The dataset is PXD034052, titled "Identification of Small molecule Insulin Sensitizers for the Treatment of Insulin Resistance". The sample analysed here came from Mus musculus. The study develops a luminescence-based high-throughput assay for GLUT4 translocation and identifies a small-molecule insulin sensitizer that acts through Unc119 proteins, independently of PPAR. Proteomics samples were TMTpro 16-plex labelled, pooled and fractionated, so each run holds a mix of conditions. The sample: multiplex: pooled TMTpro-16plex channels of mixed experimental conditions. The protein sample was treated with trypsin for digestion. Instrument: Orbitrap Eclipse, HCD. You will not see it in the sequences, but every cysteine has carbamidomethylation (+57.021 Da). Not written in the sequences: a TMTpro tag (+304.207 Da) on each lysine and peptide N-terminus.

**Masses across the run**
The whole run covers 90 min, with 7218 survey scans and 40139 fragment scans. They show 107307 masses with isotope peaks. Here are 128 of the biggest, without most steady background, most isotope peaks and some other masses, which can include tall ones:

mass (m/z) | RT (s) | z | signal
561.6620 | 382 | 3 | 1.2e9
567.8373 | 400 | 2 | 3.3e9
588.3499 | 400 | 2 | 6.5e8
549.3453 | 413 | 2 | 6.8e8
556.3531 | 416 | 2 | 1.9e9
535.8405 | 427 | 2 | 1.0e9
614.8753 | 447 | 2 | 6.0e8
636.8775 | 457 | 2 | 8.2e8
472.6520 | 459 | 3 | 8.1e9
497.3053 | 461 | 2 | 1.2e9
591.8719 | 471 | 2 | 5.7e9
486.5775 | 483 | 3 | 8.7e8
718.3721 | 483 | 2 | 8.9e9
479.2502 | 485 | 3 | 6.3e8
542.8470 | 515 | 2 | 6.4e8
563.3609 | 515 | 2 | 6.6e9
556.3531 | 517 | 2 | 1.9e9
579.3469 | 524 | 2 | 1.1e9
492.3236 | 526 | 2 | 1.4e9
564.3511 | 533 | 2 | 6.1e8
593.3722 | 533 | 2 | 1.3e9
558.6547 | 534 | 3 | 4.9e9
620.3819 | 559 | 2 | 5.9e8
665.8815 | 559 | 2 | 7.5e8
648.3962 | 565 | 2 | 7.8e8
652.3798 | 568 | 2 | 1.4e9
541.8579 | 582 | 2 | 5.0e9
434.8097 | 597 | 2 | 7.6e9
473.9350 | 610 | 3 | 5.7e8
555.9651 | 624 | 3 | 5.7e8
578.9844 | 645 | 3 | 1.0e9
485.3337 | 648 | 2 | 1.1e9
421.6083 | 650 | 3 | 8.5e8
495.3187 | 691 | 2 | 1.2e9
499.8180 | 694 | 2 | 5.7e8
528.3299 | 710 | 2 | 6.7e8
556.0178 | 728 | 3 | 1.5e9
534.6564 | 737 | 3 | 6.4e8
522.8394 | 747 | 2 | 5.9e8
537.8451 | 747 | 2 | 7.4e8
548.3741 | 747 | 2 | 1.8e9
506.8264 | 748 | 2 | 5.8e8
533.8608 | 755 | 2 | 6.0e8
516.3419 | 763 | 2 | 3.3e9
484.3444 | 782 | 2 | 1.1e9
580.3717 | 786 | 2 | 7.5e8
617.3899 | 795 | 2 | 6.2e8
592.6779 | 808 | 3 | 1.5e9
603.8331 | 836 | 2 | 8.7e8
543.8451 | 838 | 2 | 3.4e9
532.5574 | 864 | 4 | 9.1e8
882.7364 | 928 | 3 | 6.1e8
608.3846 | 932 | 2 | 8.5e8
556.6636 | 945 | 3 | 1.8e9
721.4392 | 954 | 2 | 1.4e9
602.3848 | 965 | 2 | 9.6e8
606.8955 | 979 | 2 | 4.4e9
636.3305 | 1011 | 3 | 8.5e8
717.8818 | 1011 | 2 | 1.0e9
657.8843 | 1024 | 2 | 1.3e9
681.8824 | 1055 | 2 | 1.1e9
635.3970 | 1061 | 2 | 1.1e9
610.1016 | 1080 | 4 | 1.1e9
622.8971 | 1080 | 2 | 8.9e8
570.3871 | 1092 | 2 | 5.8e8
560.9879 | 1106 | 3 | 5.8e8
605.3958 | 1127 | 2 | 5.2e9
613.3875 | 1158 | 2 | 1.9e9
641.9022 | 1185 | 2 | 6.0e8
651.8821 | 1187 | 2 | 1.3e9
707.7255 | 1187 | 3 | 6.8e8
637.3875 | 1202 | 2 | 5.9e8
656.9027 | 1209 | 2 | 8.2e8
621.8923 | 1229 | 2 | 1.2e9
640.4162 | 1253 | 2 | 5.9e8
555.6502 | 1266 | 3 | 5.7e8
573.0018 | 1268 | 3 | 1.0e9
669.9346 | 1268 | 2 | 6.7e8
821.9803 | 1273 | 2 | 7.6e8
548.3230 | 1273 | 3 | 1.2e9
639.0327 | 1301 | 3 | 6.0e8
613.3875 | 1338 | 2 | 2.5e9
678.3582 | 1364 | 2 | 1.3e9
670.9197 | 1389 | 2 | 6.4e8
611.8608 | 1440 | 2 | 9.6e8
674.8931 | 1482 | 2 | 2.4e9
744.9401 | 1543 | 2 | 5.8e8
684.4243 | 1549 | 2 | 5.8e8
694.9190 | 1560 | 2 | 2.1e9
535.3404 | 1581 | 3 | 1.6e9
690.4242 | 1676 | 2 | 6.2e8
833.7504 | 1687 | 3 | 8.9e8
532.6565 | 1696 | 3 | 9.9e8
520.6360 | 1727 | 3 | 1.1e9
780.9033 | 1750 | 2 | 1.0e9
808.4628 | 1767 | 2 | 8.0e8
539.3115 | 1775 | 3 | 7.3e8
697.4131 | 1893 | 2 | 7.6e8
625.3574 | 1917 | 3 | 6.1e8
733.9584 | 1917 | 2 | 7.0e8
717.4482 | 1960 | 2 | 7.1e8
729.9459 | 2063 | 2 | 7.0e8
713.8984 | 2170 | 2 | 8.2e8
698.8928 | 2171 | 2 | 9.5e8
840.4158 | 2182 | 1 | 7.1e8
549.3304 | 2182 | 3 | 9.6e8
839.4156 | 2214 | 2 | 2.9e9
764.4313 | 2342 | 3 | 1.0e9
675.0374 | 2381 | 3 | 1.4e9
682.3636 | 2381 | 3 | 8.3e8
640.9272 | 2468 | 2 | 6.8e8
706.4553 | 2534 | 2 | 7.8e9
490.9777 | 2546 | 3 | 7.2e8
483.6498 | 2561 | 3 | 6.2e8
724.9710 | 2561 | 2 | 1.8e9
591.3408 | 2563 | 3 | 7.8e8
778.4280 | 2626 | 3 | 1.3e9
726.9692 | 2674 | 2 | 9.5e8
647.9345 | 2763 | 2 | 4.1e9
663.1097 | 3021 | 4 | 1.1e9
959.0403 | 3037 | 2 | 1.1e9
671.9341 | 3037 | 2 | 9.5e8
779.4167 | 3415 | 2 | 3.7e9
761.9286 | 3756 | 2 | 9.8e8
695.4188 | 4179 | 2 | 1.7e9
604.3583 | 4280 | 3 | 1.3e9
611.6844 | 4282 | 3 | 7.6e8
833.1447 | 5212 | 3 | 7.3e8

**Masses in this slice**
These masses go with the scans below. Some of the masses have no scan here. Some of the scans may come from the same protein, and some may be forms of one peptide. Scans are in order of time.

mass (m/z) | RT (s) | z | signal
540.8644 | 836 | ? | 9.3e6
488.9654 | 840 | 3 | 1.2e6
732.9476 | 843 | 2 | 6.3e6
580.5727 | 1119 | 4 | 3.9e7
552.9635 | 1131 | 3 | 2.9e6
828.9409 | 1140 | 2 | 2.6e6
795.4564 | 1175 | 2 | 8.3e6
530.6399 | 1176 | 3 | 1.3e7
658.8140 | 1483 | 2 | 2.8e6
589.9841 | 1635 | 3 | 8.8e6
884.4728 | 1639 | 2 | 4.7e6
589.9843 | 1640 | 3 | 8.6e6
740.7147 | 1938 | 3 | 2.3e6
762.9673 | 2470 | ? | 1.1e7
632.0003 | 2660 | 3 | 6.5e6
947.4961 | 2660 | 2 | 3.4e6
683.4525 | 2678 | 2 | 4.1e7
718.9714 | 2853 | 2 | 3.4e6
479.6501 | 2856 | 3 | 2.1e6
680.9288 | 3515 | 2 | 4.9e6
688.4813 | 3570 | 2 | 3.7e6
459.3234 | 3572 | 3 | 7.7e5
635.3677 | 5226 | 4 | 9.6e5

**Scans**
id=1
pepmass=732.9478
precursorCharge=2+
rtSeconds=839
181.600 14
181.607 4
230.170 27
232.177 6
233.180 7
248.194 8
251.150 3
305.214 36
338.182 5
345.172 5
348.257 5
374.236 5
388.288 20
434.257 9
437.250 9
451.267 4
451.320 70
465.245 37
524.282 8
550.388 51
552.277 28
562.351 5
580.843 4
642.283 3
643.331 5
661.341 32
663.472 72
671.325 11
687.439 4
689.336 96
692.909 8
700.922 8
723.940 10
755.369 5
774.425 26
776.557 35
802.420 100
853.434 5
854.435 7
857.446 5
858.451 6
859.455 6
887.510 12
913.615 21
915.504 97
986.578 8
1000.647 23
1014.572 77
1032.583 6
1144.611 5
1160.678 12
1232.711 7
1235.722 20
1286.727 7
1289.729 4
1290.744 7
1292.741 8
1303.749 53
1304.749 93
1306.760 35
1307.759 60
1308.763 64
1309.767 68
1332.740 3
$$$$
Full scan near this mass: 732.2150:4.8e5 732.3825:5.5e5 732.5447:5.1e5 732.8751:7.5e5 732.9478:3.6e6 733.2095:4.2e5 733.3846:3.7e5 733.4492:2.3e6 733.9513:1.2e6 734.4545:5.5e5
Peptide: CSHLLVK
How sure: 99%
Runners-up: n/a
Explained peaks:
451.32 → y1
550.39 → y2
663.47 → y3
776.56 → y4
913.62 → y5
1000.65 → y6
465.25 → b1
552.28 → b2
689.34 → b3
802.42 → b4
915.50 → b5
1014.57 → b6
671.33 → b3-H2O
437.25 → a1
524.28 → a2
661.34 → a3
774.43 → a4
887.51 → a5
986.58 → a6
723.94 → p-H2O²⁺
251.15 → int. HL
338.18 → int. SHL
451.27 → int. SHLL
305.21 → intact tag

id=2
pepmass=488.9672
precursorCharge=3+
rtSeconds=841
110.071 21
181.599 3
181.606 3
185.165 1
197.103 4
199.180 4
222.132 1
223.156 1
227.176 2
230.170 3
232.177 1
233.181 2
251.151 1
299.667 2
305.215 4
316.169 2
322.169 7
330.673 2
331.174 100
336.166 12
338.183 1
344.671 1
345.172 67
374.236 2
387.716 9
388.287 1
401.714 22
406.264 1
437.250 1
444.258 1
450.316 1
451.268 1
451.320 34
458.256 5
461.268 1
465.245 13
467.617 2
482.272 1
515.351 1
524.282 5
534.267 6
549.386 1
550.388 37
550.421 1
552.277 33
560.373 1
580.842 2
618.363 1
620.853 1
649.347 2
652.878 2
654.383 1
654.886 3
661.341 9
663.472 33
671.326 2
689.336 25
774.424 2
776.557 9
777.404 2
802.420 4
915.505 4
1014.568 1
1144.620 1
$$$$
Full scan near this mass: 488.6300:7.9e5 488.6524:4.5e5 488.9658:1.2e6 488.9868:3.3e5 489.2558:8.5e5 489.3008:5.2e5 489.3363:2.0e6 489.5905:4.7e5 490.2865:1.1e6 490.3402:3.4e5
The same neutral mass as scan 1, at another charge and at about the same time. Shared peaks include that scan's b3, b4, b5, b6, y1, y2, y3 and y4.
Peptide: CSHLLVK
How sure: 99%
Runners-up: n/a
Explained peaks:
451.32 → y1
550.39 → y2
663.47 → y3
776.56 → y4
465.25 → b1
552.28 → b2
689.34 → b3
345.17 → b3²⁺
802.42 → b4
401.71 → b4²⁺
915.51 → b5
458.26 → b5²⁺
1014.57 → b6
534.27 → b2-H2O
671.33 → b3-H2O
336.17 → b3-H2O²⁺
437.25 → a1
524.28 → a2
661.34 → a3
774.42 → a4
199.18 → int. LL-CO
223.16 → int. HL-CO
227.18 → int. LL
251.15 → int. HL
338.18 → int. SHL
451.27 → int. SHLL
110.07 → imm H
305.22 → intact tag

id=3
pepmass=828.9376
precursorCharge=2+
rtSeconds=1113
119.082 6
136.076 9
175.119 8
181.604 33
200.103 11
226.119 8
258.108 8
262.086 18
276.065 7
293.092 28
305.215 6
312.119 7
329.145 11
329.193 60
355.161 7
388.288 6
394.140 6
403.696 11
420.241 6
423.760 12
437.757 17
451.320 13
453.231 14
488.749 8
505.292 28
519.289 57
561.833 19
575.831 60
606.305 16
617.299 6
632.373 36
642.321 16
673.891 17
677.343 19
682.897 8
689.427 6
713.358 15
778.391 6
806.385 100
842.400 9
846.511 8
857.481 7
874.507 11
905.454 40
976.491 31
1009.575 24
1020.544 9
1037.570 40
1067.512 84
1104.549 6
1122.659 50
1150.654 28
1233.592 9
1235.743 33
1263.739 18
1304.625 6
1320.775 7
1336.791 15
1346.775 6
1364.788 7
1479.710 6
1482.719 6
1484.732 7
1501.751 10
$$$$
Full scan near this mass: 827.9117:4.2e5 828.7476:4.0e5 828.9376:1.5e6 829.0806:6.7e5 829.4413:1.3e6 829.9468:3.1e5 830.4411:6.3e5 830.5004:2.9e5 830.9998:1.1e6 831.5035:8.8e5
Peptide: RVENAYILTCN
How sure: 99%
Runners-up: n/a
Explained peaks:
293.09 → y2
394.14 → y3
689.43 → b3
874.51 → b5
437.76 → b5²⁺
1037.57 → b6
519.29 → b6²⁺
1150.65 → b7
575.83 → b7²⁺
1263.74 → b8
632.37 → b8²⁺
1364.79 → b9
682.90 → b9²⁺
276.07 → y2-NH3
857.48 → b5-NH3
1020.54 → b6-NH3
1346.78 → b9-H2O
673.89 → b9-H2O²⁺
846.51 → a5
1009.58 → a6
1122.66 → a7
1235.74 → a8
1336.79 → a9
136.08 → imm Y
305.22 → intact tag

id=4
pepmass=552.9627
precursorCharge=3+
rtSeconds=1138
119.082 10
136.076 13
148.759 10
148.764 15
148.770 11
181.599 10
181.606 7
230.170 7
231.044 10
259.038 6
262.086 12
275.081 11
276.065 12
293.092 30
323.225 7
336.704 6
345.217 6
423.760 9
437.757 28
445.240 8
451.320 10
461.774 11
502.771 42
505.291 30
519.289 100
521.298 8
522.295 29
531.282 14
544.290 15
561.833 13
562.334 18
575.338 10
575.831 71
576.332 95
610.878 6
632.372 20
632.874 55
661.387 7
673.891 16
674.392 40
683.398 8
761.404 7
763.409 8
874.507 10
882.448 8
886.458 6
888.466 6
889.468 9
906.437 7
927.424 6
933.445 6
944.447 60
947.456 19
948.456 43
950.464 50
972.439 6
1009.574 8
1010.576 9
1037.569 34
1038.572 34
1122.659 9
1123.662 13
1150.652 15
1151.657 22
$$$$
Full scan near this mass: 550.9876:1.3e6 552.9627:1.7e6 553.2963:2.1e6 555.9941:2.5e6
Same neutral mass as scan 3, in a different charge state and at about the same time. Shared peaks include scan 3's b5, b5²⁺, b6, b6²⁺, b7, b7²⁺, b8²⁺ and y2.
Peptide: RVENAYILTCN
How sure: 99%
Runners-up: n/a
Explained peaks:
293.09 → y2
345.22 → b3²⁺
874.51 → b5
437.76 → b5²⁺
1037.57 → b6
519.29 → b6²⁺
1150.65 → b7
575.83 → b7²⁺
632.37 → b8²⁺
275.08 → y2-H2O
276.07 → y2-NH3
336.70 → b3-NH3²⁺
673.89 → b9-H2O²⁺
1009.57 → a6
1122.66 → a7
136.08 → imm Y
576.33 → b7²⁺ 13C
1010.58 → a6 13C
1038.57 → b6 13C

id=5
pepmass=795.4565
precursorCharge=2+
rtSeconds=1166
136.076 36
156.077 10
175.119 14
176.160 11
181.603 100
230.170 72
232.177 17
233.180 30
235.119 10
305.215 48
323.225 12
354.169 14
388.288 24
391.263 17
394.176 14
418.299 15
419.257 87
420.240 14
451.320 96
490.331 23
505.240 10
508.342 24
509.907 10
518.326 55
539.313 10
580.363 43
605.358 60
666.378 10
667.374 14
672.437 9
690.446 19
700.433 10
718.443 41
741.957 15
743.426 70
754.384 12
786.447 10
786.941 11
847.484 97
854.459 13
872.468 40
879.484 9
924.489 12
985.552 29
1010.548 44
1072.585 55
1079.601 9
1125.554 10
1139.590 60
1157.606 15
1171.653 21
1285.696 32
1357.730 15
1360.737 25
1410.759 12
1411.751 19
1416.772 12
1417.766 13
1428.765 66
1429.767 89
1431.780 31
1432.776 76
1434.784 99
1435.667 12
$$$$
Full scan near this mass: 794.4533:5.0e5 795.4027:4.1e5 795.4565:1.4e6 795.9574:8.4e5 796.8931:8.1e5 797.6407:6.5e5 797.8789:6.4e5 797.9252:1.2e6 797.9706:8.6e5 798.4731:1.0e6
Peptide: NVSLEYEK
How sure: 99%
Runners-up: n/a
Explained peaks:
451.32 → y1
580.36 → y2
743.43 → y3
872.47 → y4
985.55 → y5
1072.59 → y6
1171.65 → y7
419.26 → b1
518.33 → b2
605.36 → b3
718.44 → b4
847.48 → b5
1010.55 → b6
1139.59 → b7
854.46 → y4-H2O
700.43 → b4-H2O
391.26 → a1
490.33 → a2
690.45 → a4
786.45 → p-H2O²⁺
786.94 → p-NH3²⁺
136.08 → imm Y
305.22 → intact tag

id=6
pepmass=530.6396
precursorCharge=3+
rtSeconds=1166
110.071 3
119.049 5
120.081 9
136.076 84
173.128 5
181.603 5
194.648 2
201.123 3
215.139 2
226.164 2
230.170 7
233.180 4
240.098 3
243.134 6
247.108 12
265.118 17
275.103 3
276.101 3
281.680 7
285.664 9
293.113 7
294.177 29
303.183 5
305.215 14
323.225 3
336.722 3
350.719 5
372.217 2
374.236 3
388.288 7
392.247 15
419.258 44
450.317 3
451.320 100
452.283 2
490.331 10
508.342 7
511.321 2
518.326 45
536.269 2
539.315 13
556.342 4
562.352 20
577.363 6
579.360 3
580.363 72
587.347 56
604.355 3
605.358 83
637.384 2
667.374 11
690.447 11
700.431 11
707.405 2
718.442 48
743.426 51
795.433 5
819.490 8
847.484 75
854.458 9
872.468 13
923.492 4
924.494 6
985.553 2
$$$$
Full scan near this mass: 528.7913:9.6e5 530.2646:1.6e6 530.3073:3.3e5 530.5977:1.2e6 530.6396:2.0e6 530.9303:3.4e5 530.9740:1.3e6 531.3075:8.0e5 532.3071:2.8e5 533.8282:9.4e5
Same neutral mass as scan 5, at another charge and at about the same time. The peaks in common include scan 5's b3, b4, b5, y1, y2, y3, y4 and y5.
Peptide: NVSLEYEK
How sure: 99%
Runners-up: n/a
Explained peaks:
451.32 → y1
226.16 → y1²⁺
580.36 → y2
743.43 → y3
372.22 → y3²⁺
872.47 → y4
985.55 → y5
419.26 → b1
518.33 → b2
605.36 → b3
718.44 → b4
847.48 → b5
562.35 → y2-H2O
281.68 → y2-H2O²⁺
854.46 → y4-H2O
587.35 → b3-H2O
700.43 → b4-H2O
490.33 → a2
577.36 → a3
690.45 → a4
819.49 → a5
173.13 → int. SL-CO
201.12 → int. SL
215.14 → int. LE-CO
243.13 → int. LE
265.12 → int. EY-CO
275.10 → int. EY-H2O
293.11 → int. EY
136.08 → imm Y
305.22 → intact tag

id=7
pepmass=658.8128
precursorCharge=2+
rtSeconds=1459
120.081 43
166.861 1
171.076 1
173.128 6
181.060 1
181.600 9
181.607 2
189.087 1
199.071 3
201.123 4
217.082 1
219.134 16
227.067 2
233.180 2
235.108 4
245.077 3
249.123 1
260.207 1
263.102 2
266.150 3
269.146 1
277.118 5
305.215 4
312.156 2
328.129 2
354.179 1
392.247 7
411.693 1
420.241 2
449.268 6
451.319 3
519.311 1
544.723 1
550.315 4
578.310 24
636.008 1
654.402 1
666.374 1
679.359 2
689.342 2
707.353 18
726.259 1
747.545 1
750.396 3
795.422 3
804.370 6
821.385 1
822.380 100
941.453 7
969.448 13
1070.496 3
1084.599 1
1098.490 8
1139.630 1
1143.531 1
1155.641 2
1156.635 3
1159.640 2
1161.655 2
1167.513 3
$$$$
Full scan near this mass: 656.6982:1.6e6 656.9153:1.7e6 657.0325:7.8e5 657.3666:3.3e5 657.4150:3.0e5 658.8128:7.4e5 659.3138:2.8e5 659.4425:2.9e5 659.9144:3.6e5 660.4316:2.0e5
Peptide: SGEEDFESL
How sure: 99%
Runners-up: n/a
Explained peaks:
219.13 → y2
392.25 → b1
449.27 → b2
578.31 → b3
707.35 → b4
822.38 → b5
969.45 → b6
1098.49 → b7
201.12 → y2-H2O
689.34 → b4-H2O
804.37 → b5-H2O
1167.51 → b8-H2O
550.32 → a3
679.36 → a4
941.45 → a6
1070.50 → a7
189.09 → int. ES-CO
199.07 → int. ES-H2O
217.08 → int. ES
227.07 → int. ED-H2O
235.11 → int. DF-CO
245.08 → int. ED
249.12 → int. FE-CO
263.10 → int. DF
277.12 → int. FE
120.08 → imm F
305.22 → intact tag

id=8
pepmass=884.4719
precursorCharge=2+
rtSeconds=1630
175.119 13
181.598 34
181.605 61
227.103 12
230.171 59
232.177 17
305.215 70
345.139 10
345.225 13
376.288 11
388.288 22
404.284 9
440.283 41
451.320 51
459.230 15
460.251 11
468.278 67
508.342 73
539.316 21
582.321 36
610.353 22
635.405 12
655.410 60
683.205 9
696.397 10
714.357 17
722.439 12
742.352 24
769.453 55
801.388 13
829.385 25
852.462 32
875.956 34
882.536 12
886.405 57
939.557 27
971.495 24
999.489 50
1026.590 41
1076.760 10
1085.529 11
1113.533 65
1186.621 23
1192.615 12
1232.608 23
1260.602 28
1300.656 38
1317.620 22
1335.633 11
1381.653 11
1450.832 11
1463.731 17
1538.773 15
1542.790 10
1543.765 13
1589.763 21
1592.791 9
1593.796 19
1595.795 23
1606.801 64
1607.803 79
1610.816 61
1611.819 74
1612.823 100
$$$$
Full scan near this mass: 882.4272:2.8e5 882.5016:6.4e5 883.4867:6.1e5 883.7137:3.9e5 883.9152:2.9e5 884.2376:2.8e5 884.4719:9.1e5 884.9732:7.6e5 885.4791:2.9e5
Peptide: YNCSGLNFGK
How sure: 99%
Runners-up: n/a
Explained peaks:
451.32 → y1
508.34 → y2
655.41 → y3
769.45 → y4
882.54 → y5
939.56 → y6
1026.59 → y7
1186.62 → y8
1300.66 → y9
468.28 → b1
582.32 → b2
742.35 → b3
829.39 → b4
886.41 → b5
999.49 → b6
1113.53 → b7
1260.60 → b8
1317.62 → b9
440.28 → a1
714.36 → a3
801.39 → a4
971.50 → a6
1232.61 → a8
875.96 → p-NH3²⁺
305.22 → intact tag

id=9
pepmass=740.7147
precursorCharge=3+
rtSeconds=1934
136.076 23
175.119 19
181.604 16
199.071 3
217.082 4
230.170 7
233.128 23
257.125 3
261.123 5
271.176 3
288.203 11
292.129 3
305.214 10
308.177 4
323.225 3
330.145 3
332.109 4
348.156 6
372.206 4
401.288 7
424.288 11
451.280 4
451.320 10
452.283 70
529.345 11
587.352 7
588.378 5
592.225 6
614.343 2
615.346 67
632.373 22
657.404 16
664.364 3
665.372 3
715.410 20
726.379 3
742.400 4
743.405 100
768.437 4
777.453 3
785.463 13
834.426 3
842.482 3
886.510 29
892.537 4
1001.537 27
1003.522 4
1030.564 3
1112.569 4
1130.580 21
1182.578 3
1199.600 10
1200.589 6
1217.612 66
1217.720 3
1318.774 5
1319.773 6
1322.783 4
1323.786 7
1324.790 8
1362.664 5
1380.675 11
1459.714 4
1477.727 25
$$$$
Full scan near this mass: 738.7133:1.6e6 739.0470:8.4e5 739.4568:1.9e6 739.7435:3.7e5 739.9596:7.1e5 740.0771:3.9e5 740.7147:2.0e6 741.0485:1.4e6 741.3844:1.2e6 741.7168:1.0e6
Peptide: FYQPYSEDTQQQIIR
How sure: 99%
Runners-up: n/a
Explained peaks:
175.12 → y1
288.20 → y2
401.29 → y3
529.35 → y4
657.40 → y5
785.46 → y6
886.51 → y7
1001.54 → y8
1130.58 → y9
1217.61 → y10
1380.68 → y11
1477.73 → y12
452.28 → b1
615.35 → b2
743.41 → b3
1003.52 → b5
271.18 → y2-NH3
768.44 → y6-NH3
1112.57 → y9-H2O
1199.60 → y10-H2O
1200.59 → y10-NH3
1362.66 → y11-H2O
1459.71 → y12-H2O
726.38 → b3-NH3
424.29 → a1
587.35 → a2
715.41 → a3
199.07 → int. SE-H2O
217.08 → int. SE
233.13 → int. PY-CO
257.13 → int. QQ
261.12 → int. PY
292.13 → int. YQ
330.15 → int. PYS-H2O
332.11 → int. SED
348.16 → int. PYS
592.23 → int. PYSED
136.08 → imm Y
305.21 → intact tag

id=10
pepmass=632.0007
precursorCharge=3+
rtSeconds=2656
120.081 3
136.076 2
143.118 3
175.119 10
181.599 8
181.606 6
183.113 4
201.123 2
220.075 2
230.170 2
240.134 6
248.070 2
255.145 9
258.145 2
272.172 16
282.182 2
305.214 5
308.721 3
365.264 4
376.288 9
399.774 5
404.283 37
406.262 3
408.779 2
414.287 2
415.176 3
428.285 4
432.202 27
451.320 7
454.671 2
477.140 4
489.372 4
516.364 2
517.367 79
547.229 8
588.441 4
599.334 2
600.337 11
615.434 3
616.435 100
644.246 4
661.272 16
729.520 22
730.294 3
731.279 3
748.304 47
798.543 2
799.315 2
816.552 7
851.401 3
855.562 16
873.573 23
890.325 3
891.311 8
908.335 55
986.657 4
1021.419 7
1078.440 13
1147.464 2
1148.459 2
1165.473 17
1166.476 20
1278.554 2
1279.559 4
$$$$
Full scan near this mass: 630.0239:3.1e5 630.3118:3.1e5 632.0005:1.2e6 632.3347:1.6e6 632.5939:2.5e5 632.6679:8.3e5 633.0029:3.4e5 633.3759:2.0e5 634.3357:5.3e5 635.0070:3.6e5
Peptide: VIVLSGLCSNDCPR
How sure: 99%
Runners-up: n/a
Explained peaks:
175.12 → y1
272.17 → y2
432.20 → y3
547.23 → y4
661.27 → y5
748.30 → y6
908.34 → y7
454.67 → y7²⁺
1021.42 → y8
1078.44 → y9
1165.47 → y10
1278.55 → y11
404.28 → b1
517.37 → b2
616.44 → b3
729.52 → b4
816.55 → b5
873.57 → b6
986.66 → b7
255.15 → y2-NH3
415.18 → y3-NH3
644.25 → y5-NH3
730.29 → y6-H2O
731.28 → y6-NH3
890.33 → y7-H2O
891.31 → y7-NH3
1147.46 → y10-H2O
798.54 → b5-H2O
855.56 → b6-H2O
376.29 → a1
489.37 → a2
588.44 → a3
183.11 → int. LS-H2O
201.12 → int. LS
220.08 → int. CS-CO
240.13 → int. LSG-H2O
248.07 → int. CS
258.15 → int. LSG
477.14 → int. CSND
305.21 → intact tag
1148.46 → y10-H2O 13C
1166.48 → y10 13C
1279.56 → y11 13C

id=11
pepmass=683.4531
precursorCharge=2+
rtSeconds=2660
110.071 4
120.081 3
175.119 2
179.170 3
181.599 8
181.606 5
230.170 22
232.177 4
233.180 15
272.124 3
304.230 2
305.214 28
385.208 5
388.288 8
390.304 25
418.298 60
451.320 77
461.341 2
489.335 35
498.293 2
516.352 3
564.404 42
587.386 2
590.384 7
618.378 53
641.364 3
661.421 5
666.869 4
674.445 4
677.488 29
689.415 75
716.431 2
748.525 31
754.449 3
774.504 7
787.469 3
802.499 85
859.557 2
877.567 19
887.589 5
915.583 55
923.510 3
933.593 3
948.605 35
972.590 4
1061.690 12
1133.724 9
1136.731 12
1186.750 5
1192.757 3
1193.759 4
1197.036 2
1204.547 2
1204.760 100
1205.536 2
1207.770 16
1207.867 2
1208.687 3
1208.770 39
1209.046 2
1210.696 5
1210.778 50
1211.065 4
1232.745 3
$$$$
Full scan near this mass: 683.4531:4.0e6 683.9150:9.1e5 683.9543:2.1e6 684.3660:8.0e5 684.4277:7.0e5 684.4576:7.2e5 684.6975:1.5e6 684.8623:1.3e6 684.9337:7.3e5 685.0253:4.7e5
Peptide: LAEALIK
How sure: 90%
Runners-up: LAEAILK [5%]
The sequence fits with Ile and with Leu.
Explained peaks under the best match:
451.32 → y1
564.40 → y2
677.49 → y3
748.53 → y4
877.57 → y5
948.61 → y6
418.30 → b1
489.34 → b2
618.38 → b3
689.42 → b4
802.50 → b5
915.58 → b6
859.56 → y5-H2O
390.30 → a1
461.34 → a2
590.38 → a3
661.42 → a4
774.50 → a5
887.59 → a6
674.45 → p-H2O²⁺
272.12 → int. AEA
385.21 → int. AEAL
305.21 → intact tag

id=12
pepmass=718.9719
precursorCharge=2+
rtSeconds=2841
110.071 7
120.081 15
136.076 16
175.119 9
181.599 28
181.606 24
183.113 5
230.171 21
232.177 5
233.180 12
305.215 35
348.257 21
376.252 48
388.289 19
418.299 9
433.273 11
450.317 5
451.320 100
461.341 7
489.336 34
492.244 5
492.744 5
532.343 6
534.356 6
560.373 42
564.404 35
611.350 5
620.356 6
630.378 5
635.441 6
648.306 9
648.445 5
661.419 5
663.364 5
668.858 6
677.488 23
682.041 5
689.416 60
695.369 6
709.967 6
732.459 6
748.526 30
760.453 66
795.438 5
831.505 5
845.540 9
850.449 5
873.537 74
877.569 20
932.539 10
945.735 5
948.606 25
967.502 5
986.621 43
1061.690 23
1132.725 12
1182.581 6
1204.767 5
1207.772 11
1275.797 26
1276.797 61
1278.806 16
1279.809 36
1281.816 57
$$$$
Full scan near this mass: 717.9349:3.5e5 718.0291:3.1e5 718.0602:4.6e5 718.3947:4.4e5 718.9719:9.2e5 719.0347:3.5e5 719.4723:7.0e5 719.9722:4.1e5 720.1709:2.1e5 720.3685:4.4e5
Against scan 11, this peptide measures about 71.04 Da heavier. Recurring here: scan 11's y1, y2, y3, y4, y5 and y6. Moved by the same mass: scan 11's b1 to 489.34 (b2 here), b2 to 560.37 (b3 here), b3 to 689.42 (b4 here), b4 to 760.45 (b5 here), b5 to 873.54 (b6 here).
Peptide: ALAEALIK
How sure: 90%
Runners-up: ALAEAILK [5%]
The sequence fits with Ile and with Leu.
Explained peaks under the best match:
451.32 → y1
564.40 → y2
677.49 → y3
748.53 → y4
877.57 → y5
948.61 → y6
1061.69 → y7
376.25 → b1
489.34 → b2
560.37 → b3
689.42 → b4
760.45 → b5
873.54 → b6
986.62 → b7
348.26 → a1
461.34 → a2
661.42 → a4
732.46 → a5
845.54 → a6
709.97 → p-H2O²⁺
305.22 → intact tag

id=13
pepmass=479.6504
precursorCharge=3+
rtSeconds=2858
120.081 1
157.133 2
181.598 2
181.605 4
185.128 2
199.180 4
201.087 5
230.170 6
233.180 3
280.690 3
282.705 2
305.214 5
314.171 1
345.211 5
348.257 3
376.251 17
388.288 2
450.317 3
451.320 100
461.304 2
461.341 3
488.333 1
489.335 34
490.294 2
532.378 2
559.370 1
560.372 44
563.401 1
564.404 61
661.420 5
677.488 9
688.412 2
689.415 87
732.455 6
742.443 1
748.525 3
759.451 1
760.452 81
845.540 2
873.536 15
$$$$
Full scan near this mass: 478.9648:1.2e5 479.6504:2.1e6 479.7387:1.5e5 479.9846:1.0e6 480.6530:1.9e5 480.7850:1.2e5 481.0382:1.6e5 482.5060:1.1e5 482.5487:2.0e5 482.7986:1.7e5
Same neutral mass as scan 12, at another charge and at about the same time. Shared peaks include scan 12's b3, b4, b5, b6, y1, y2, y3 and y4.
Peptide: ALAEALIK
How sure: 90%
Runners-up: ALAEAILK [5%]
The sequence fits with Ile and with Leu.
Explained peaks under the best match:
451.32 → y1
564.40 → y2
282.71 → y2²⁺
677.49 → y3
748.53 → y4
376.25 → b1
489.34 → b2
560.37 → b3
689.42 → b4
760.45 → b5
873.54 → b6
742.44 → b5-H2O
348.26 → a1
461.34 → a2
532.38 → a3
661.42 → a4
732.46 → a5
845.54 → a6
157.13 → int. LA-CO
185.13 → int. LA
201.09 → int. AE
314.17 → int. LAE
305.21 → intact tag

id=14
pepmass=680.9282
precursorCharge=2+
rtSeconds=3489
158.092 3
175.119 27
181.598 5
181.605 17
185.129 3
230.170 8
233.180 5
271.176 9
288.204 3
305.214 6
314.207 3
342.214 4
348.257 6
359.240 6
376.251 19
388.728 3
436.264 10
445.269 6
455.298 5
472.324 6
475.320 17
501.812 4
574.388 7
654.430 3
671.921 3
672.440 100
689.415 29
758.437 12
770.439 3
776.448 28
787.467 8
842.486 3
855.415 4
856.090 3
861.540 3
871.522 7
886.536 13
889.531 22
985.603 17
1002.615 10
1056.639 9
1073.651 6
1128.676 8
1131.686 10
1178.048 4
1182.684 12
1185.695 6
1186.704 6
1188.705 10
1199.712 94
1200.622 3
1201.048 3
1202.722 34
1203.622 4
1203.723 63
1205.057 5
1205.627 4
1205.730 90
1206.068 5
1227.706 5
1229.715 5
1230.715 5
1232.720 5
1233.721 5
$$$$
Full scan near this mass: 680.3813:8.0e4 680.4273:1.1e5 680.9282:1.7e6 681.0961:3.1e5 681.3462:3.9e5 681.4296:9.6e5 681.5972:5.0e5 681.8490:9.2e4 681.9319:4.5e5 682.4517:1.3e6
Peptide: AVVDSILAIR
How sure: 99%
Runners-up: n/a
Explained peaks:
175.12 → y1
288.20 → y2
359.24 → y3
472.32 → y4
672.44 → y6
787.47 → y7
886.54 → y8
985.60 → y9
376.25 → b1
475.32 → b2
574.39 → b3
689.42 → b4
776.45 → b5
889.53 → b6
1002.62 → b7
1073.65 → b8
158.09 → y1-NH3
271.18 → y2-NH3
342.21 → y3-NH3
455.30 → y4-NH3
654.43 → y6-H2O
770.44 → y7-NH3
758.44 → b5-H2O
871.52 → b6-H2O
348.26 → a1
861.54 → a6
671.92 → p-H2O²⁺
185.13 → int. LA
314.21 → int. SIL
305.21 → intact tag

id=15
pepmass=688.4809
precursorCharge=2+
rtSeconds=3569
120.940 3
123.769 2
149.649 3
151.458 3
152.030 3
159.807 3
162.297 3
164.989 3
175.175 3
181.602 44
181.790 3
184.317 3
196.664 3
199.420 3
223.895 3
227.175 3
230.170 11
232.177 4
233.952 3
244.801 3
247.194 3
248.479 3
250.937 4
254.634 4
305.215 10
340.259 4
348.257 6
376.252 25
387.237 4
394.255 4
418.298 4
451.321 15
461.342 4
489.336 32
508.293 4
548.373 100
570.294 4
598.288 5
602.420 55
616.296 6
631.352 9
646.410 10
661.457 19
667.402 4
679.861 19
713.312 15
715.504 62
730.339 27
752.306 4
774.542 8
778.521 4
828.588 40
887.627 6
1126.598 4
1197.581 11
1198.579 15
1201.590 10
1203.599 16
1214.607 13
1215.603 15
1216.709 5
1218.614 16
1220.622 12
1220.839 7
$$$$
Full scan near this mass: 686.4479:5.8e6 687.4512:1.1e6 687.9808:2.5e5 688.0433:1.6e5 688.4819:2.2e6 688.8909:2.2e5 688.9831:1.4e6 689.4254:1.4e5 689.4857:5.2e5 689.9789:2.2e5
Peptide: ALLIIPK
How sure: 99%
Runners-up: n/a
Explained peaks:
451.32 → y1
548.37 → y2
661.46 → y3
774.54 → y4
887.63 → y5
376.25 → b1
489.34 → b2
602.42 → b3
715.50 → b4
828.59 → b5
348.26 → a1
461.34 → a2
227.18 → int. LL
340.26 → int. LLI
305.22 → intact tag

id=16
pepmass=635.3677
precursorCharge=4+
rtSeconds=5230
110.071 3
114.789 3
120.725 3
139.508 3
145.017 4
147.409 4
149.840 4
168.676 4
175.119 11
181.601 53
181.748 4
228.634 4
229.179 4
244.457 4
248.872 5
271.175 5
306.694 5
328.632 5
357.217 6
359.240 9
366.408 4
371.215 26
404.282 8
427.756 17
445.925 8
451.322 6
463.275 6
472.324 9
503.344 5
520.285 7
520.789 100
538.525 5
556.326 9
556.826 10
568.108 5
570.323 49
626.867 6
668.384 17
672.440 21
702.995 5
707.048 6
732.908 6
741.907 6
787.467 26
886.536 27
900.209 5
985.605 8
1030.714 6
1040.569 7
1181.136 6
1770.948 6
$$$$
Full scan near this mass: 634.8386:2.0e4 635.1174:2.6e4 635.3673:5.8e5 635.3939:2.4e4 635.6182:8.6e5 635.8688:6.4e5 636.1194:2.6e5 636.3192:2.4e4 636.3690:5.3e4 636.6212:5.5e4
Compared with scan 14, this peptide measures about 1177.60 Da heavier. The peaks in common include that scan's y1, y3, y4, y6, y7, y8 and y9.
Peptide: VHAELADVLTEAVVDSILAIR
How sure: 99%
Runners-up: n/a
Explained peaks:
175.12 → y1
359.24 → y3
472.32 → y4
672.44 → y6
787.47 → y7
886.54 → y8
985.61 → y9
404.28 → b1
271.18 → b2²⁺
306.69 → b3²⁺
371.22 → b4²⁺
427.76 → b5²⁺
463.28 → b6²⁺
1040.57 → b7
520.79 → b7²⁺
570.32 → b8²⁺
626.87 → b9²⁺
741.91 → b11²⁺
668.38 → b10-H2O²⁺
732.91 → b11-H2O²⁺
110.07 → imm H

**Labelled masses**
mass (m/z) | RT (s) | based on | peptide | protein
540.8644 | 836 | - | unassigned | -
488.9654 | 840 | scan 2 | CSHLLVK | Pin1
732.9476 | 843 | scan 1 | CSHLLVK | Pin1
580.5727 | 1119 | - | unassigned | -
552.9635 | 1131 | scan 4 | RVENAYILTCN | Cct6a
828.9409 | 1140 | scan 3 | RVENAYILTCN | Cct6a
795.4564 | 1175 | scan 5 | NVSLEYEK | Cct6a (or a close relative)
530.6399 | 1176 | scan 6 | NVSLEYEK | Cct6a (or a close relative)
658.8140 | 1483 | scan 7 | SGEEDFESL | Pin1
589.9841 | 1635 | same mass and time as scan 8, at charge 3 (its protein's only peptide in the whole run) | YNCSGLNFGK | Tmx2 (rests on one peptide)
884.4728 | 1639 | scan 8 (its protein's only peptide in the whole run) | YNCSGLNFGK | Tmx2 (rests on one peptide)
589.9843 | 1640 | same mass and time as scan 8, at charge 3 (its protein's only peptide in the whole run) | YNCSGLNFGK | Tmx2 (rests on one peptide)
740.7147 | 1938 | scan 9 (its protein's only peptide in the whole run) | FYQPYSEDTQQQIIR | Ap3s1 (rests on one peptide)
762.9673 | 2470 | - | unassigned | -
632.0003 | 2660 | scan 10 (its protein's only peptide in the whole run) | VIVLSGLCSNDCPR | Itfg1 (rests on one peptide)
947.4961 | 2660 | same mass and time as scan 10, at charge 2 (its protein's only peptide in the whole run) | VIVLSGLCSNDCPR | Itfg1 (rests on one peptide)
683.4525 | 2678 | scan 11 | LAEALIK | Cct6a (or a close relative)
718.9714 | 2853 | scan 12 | ALAEALIK | Cct6a (or a close relative)
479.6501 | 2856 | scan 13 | ALAEALIK | Cct6a (or a close relative)
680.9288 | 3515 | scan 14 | AVVDSILAIR | Cct6a
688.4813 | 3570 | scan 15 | ALLIIPK | Cct6a (or a close relative)
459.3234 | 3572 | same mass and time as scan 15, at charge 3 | ALLIIPK | Cct6a (or a close relative)
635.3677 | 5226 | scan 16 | VHAELADVLTEAVVDSILAIR | Cct6a

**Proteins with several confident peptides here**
- Scans 1, 2 and 7: 2 peptides of Peptidyl-prolyl cis-trans isomerase NIMA-interacting 1 (Pin1, Q9QUR7). These scans cover residues 59-65 and 100-108 of its 165 residues.
- Scans 3, 4, 5, 6, 11, 12, 13, 14, 15 and 16: 7 peptides of T-complex protein 1 subunit zeta (Cct6a, P80317). These scans cover residues 160-180, 224-241, 417-424 and 443-449 of its 531 residues. 4 of the peptides could also come from a close relative.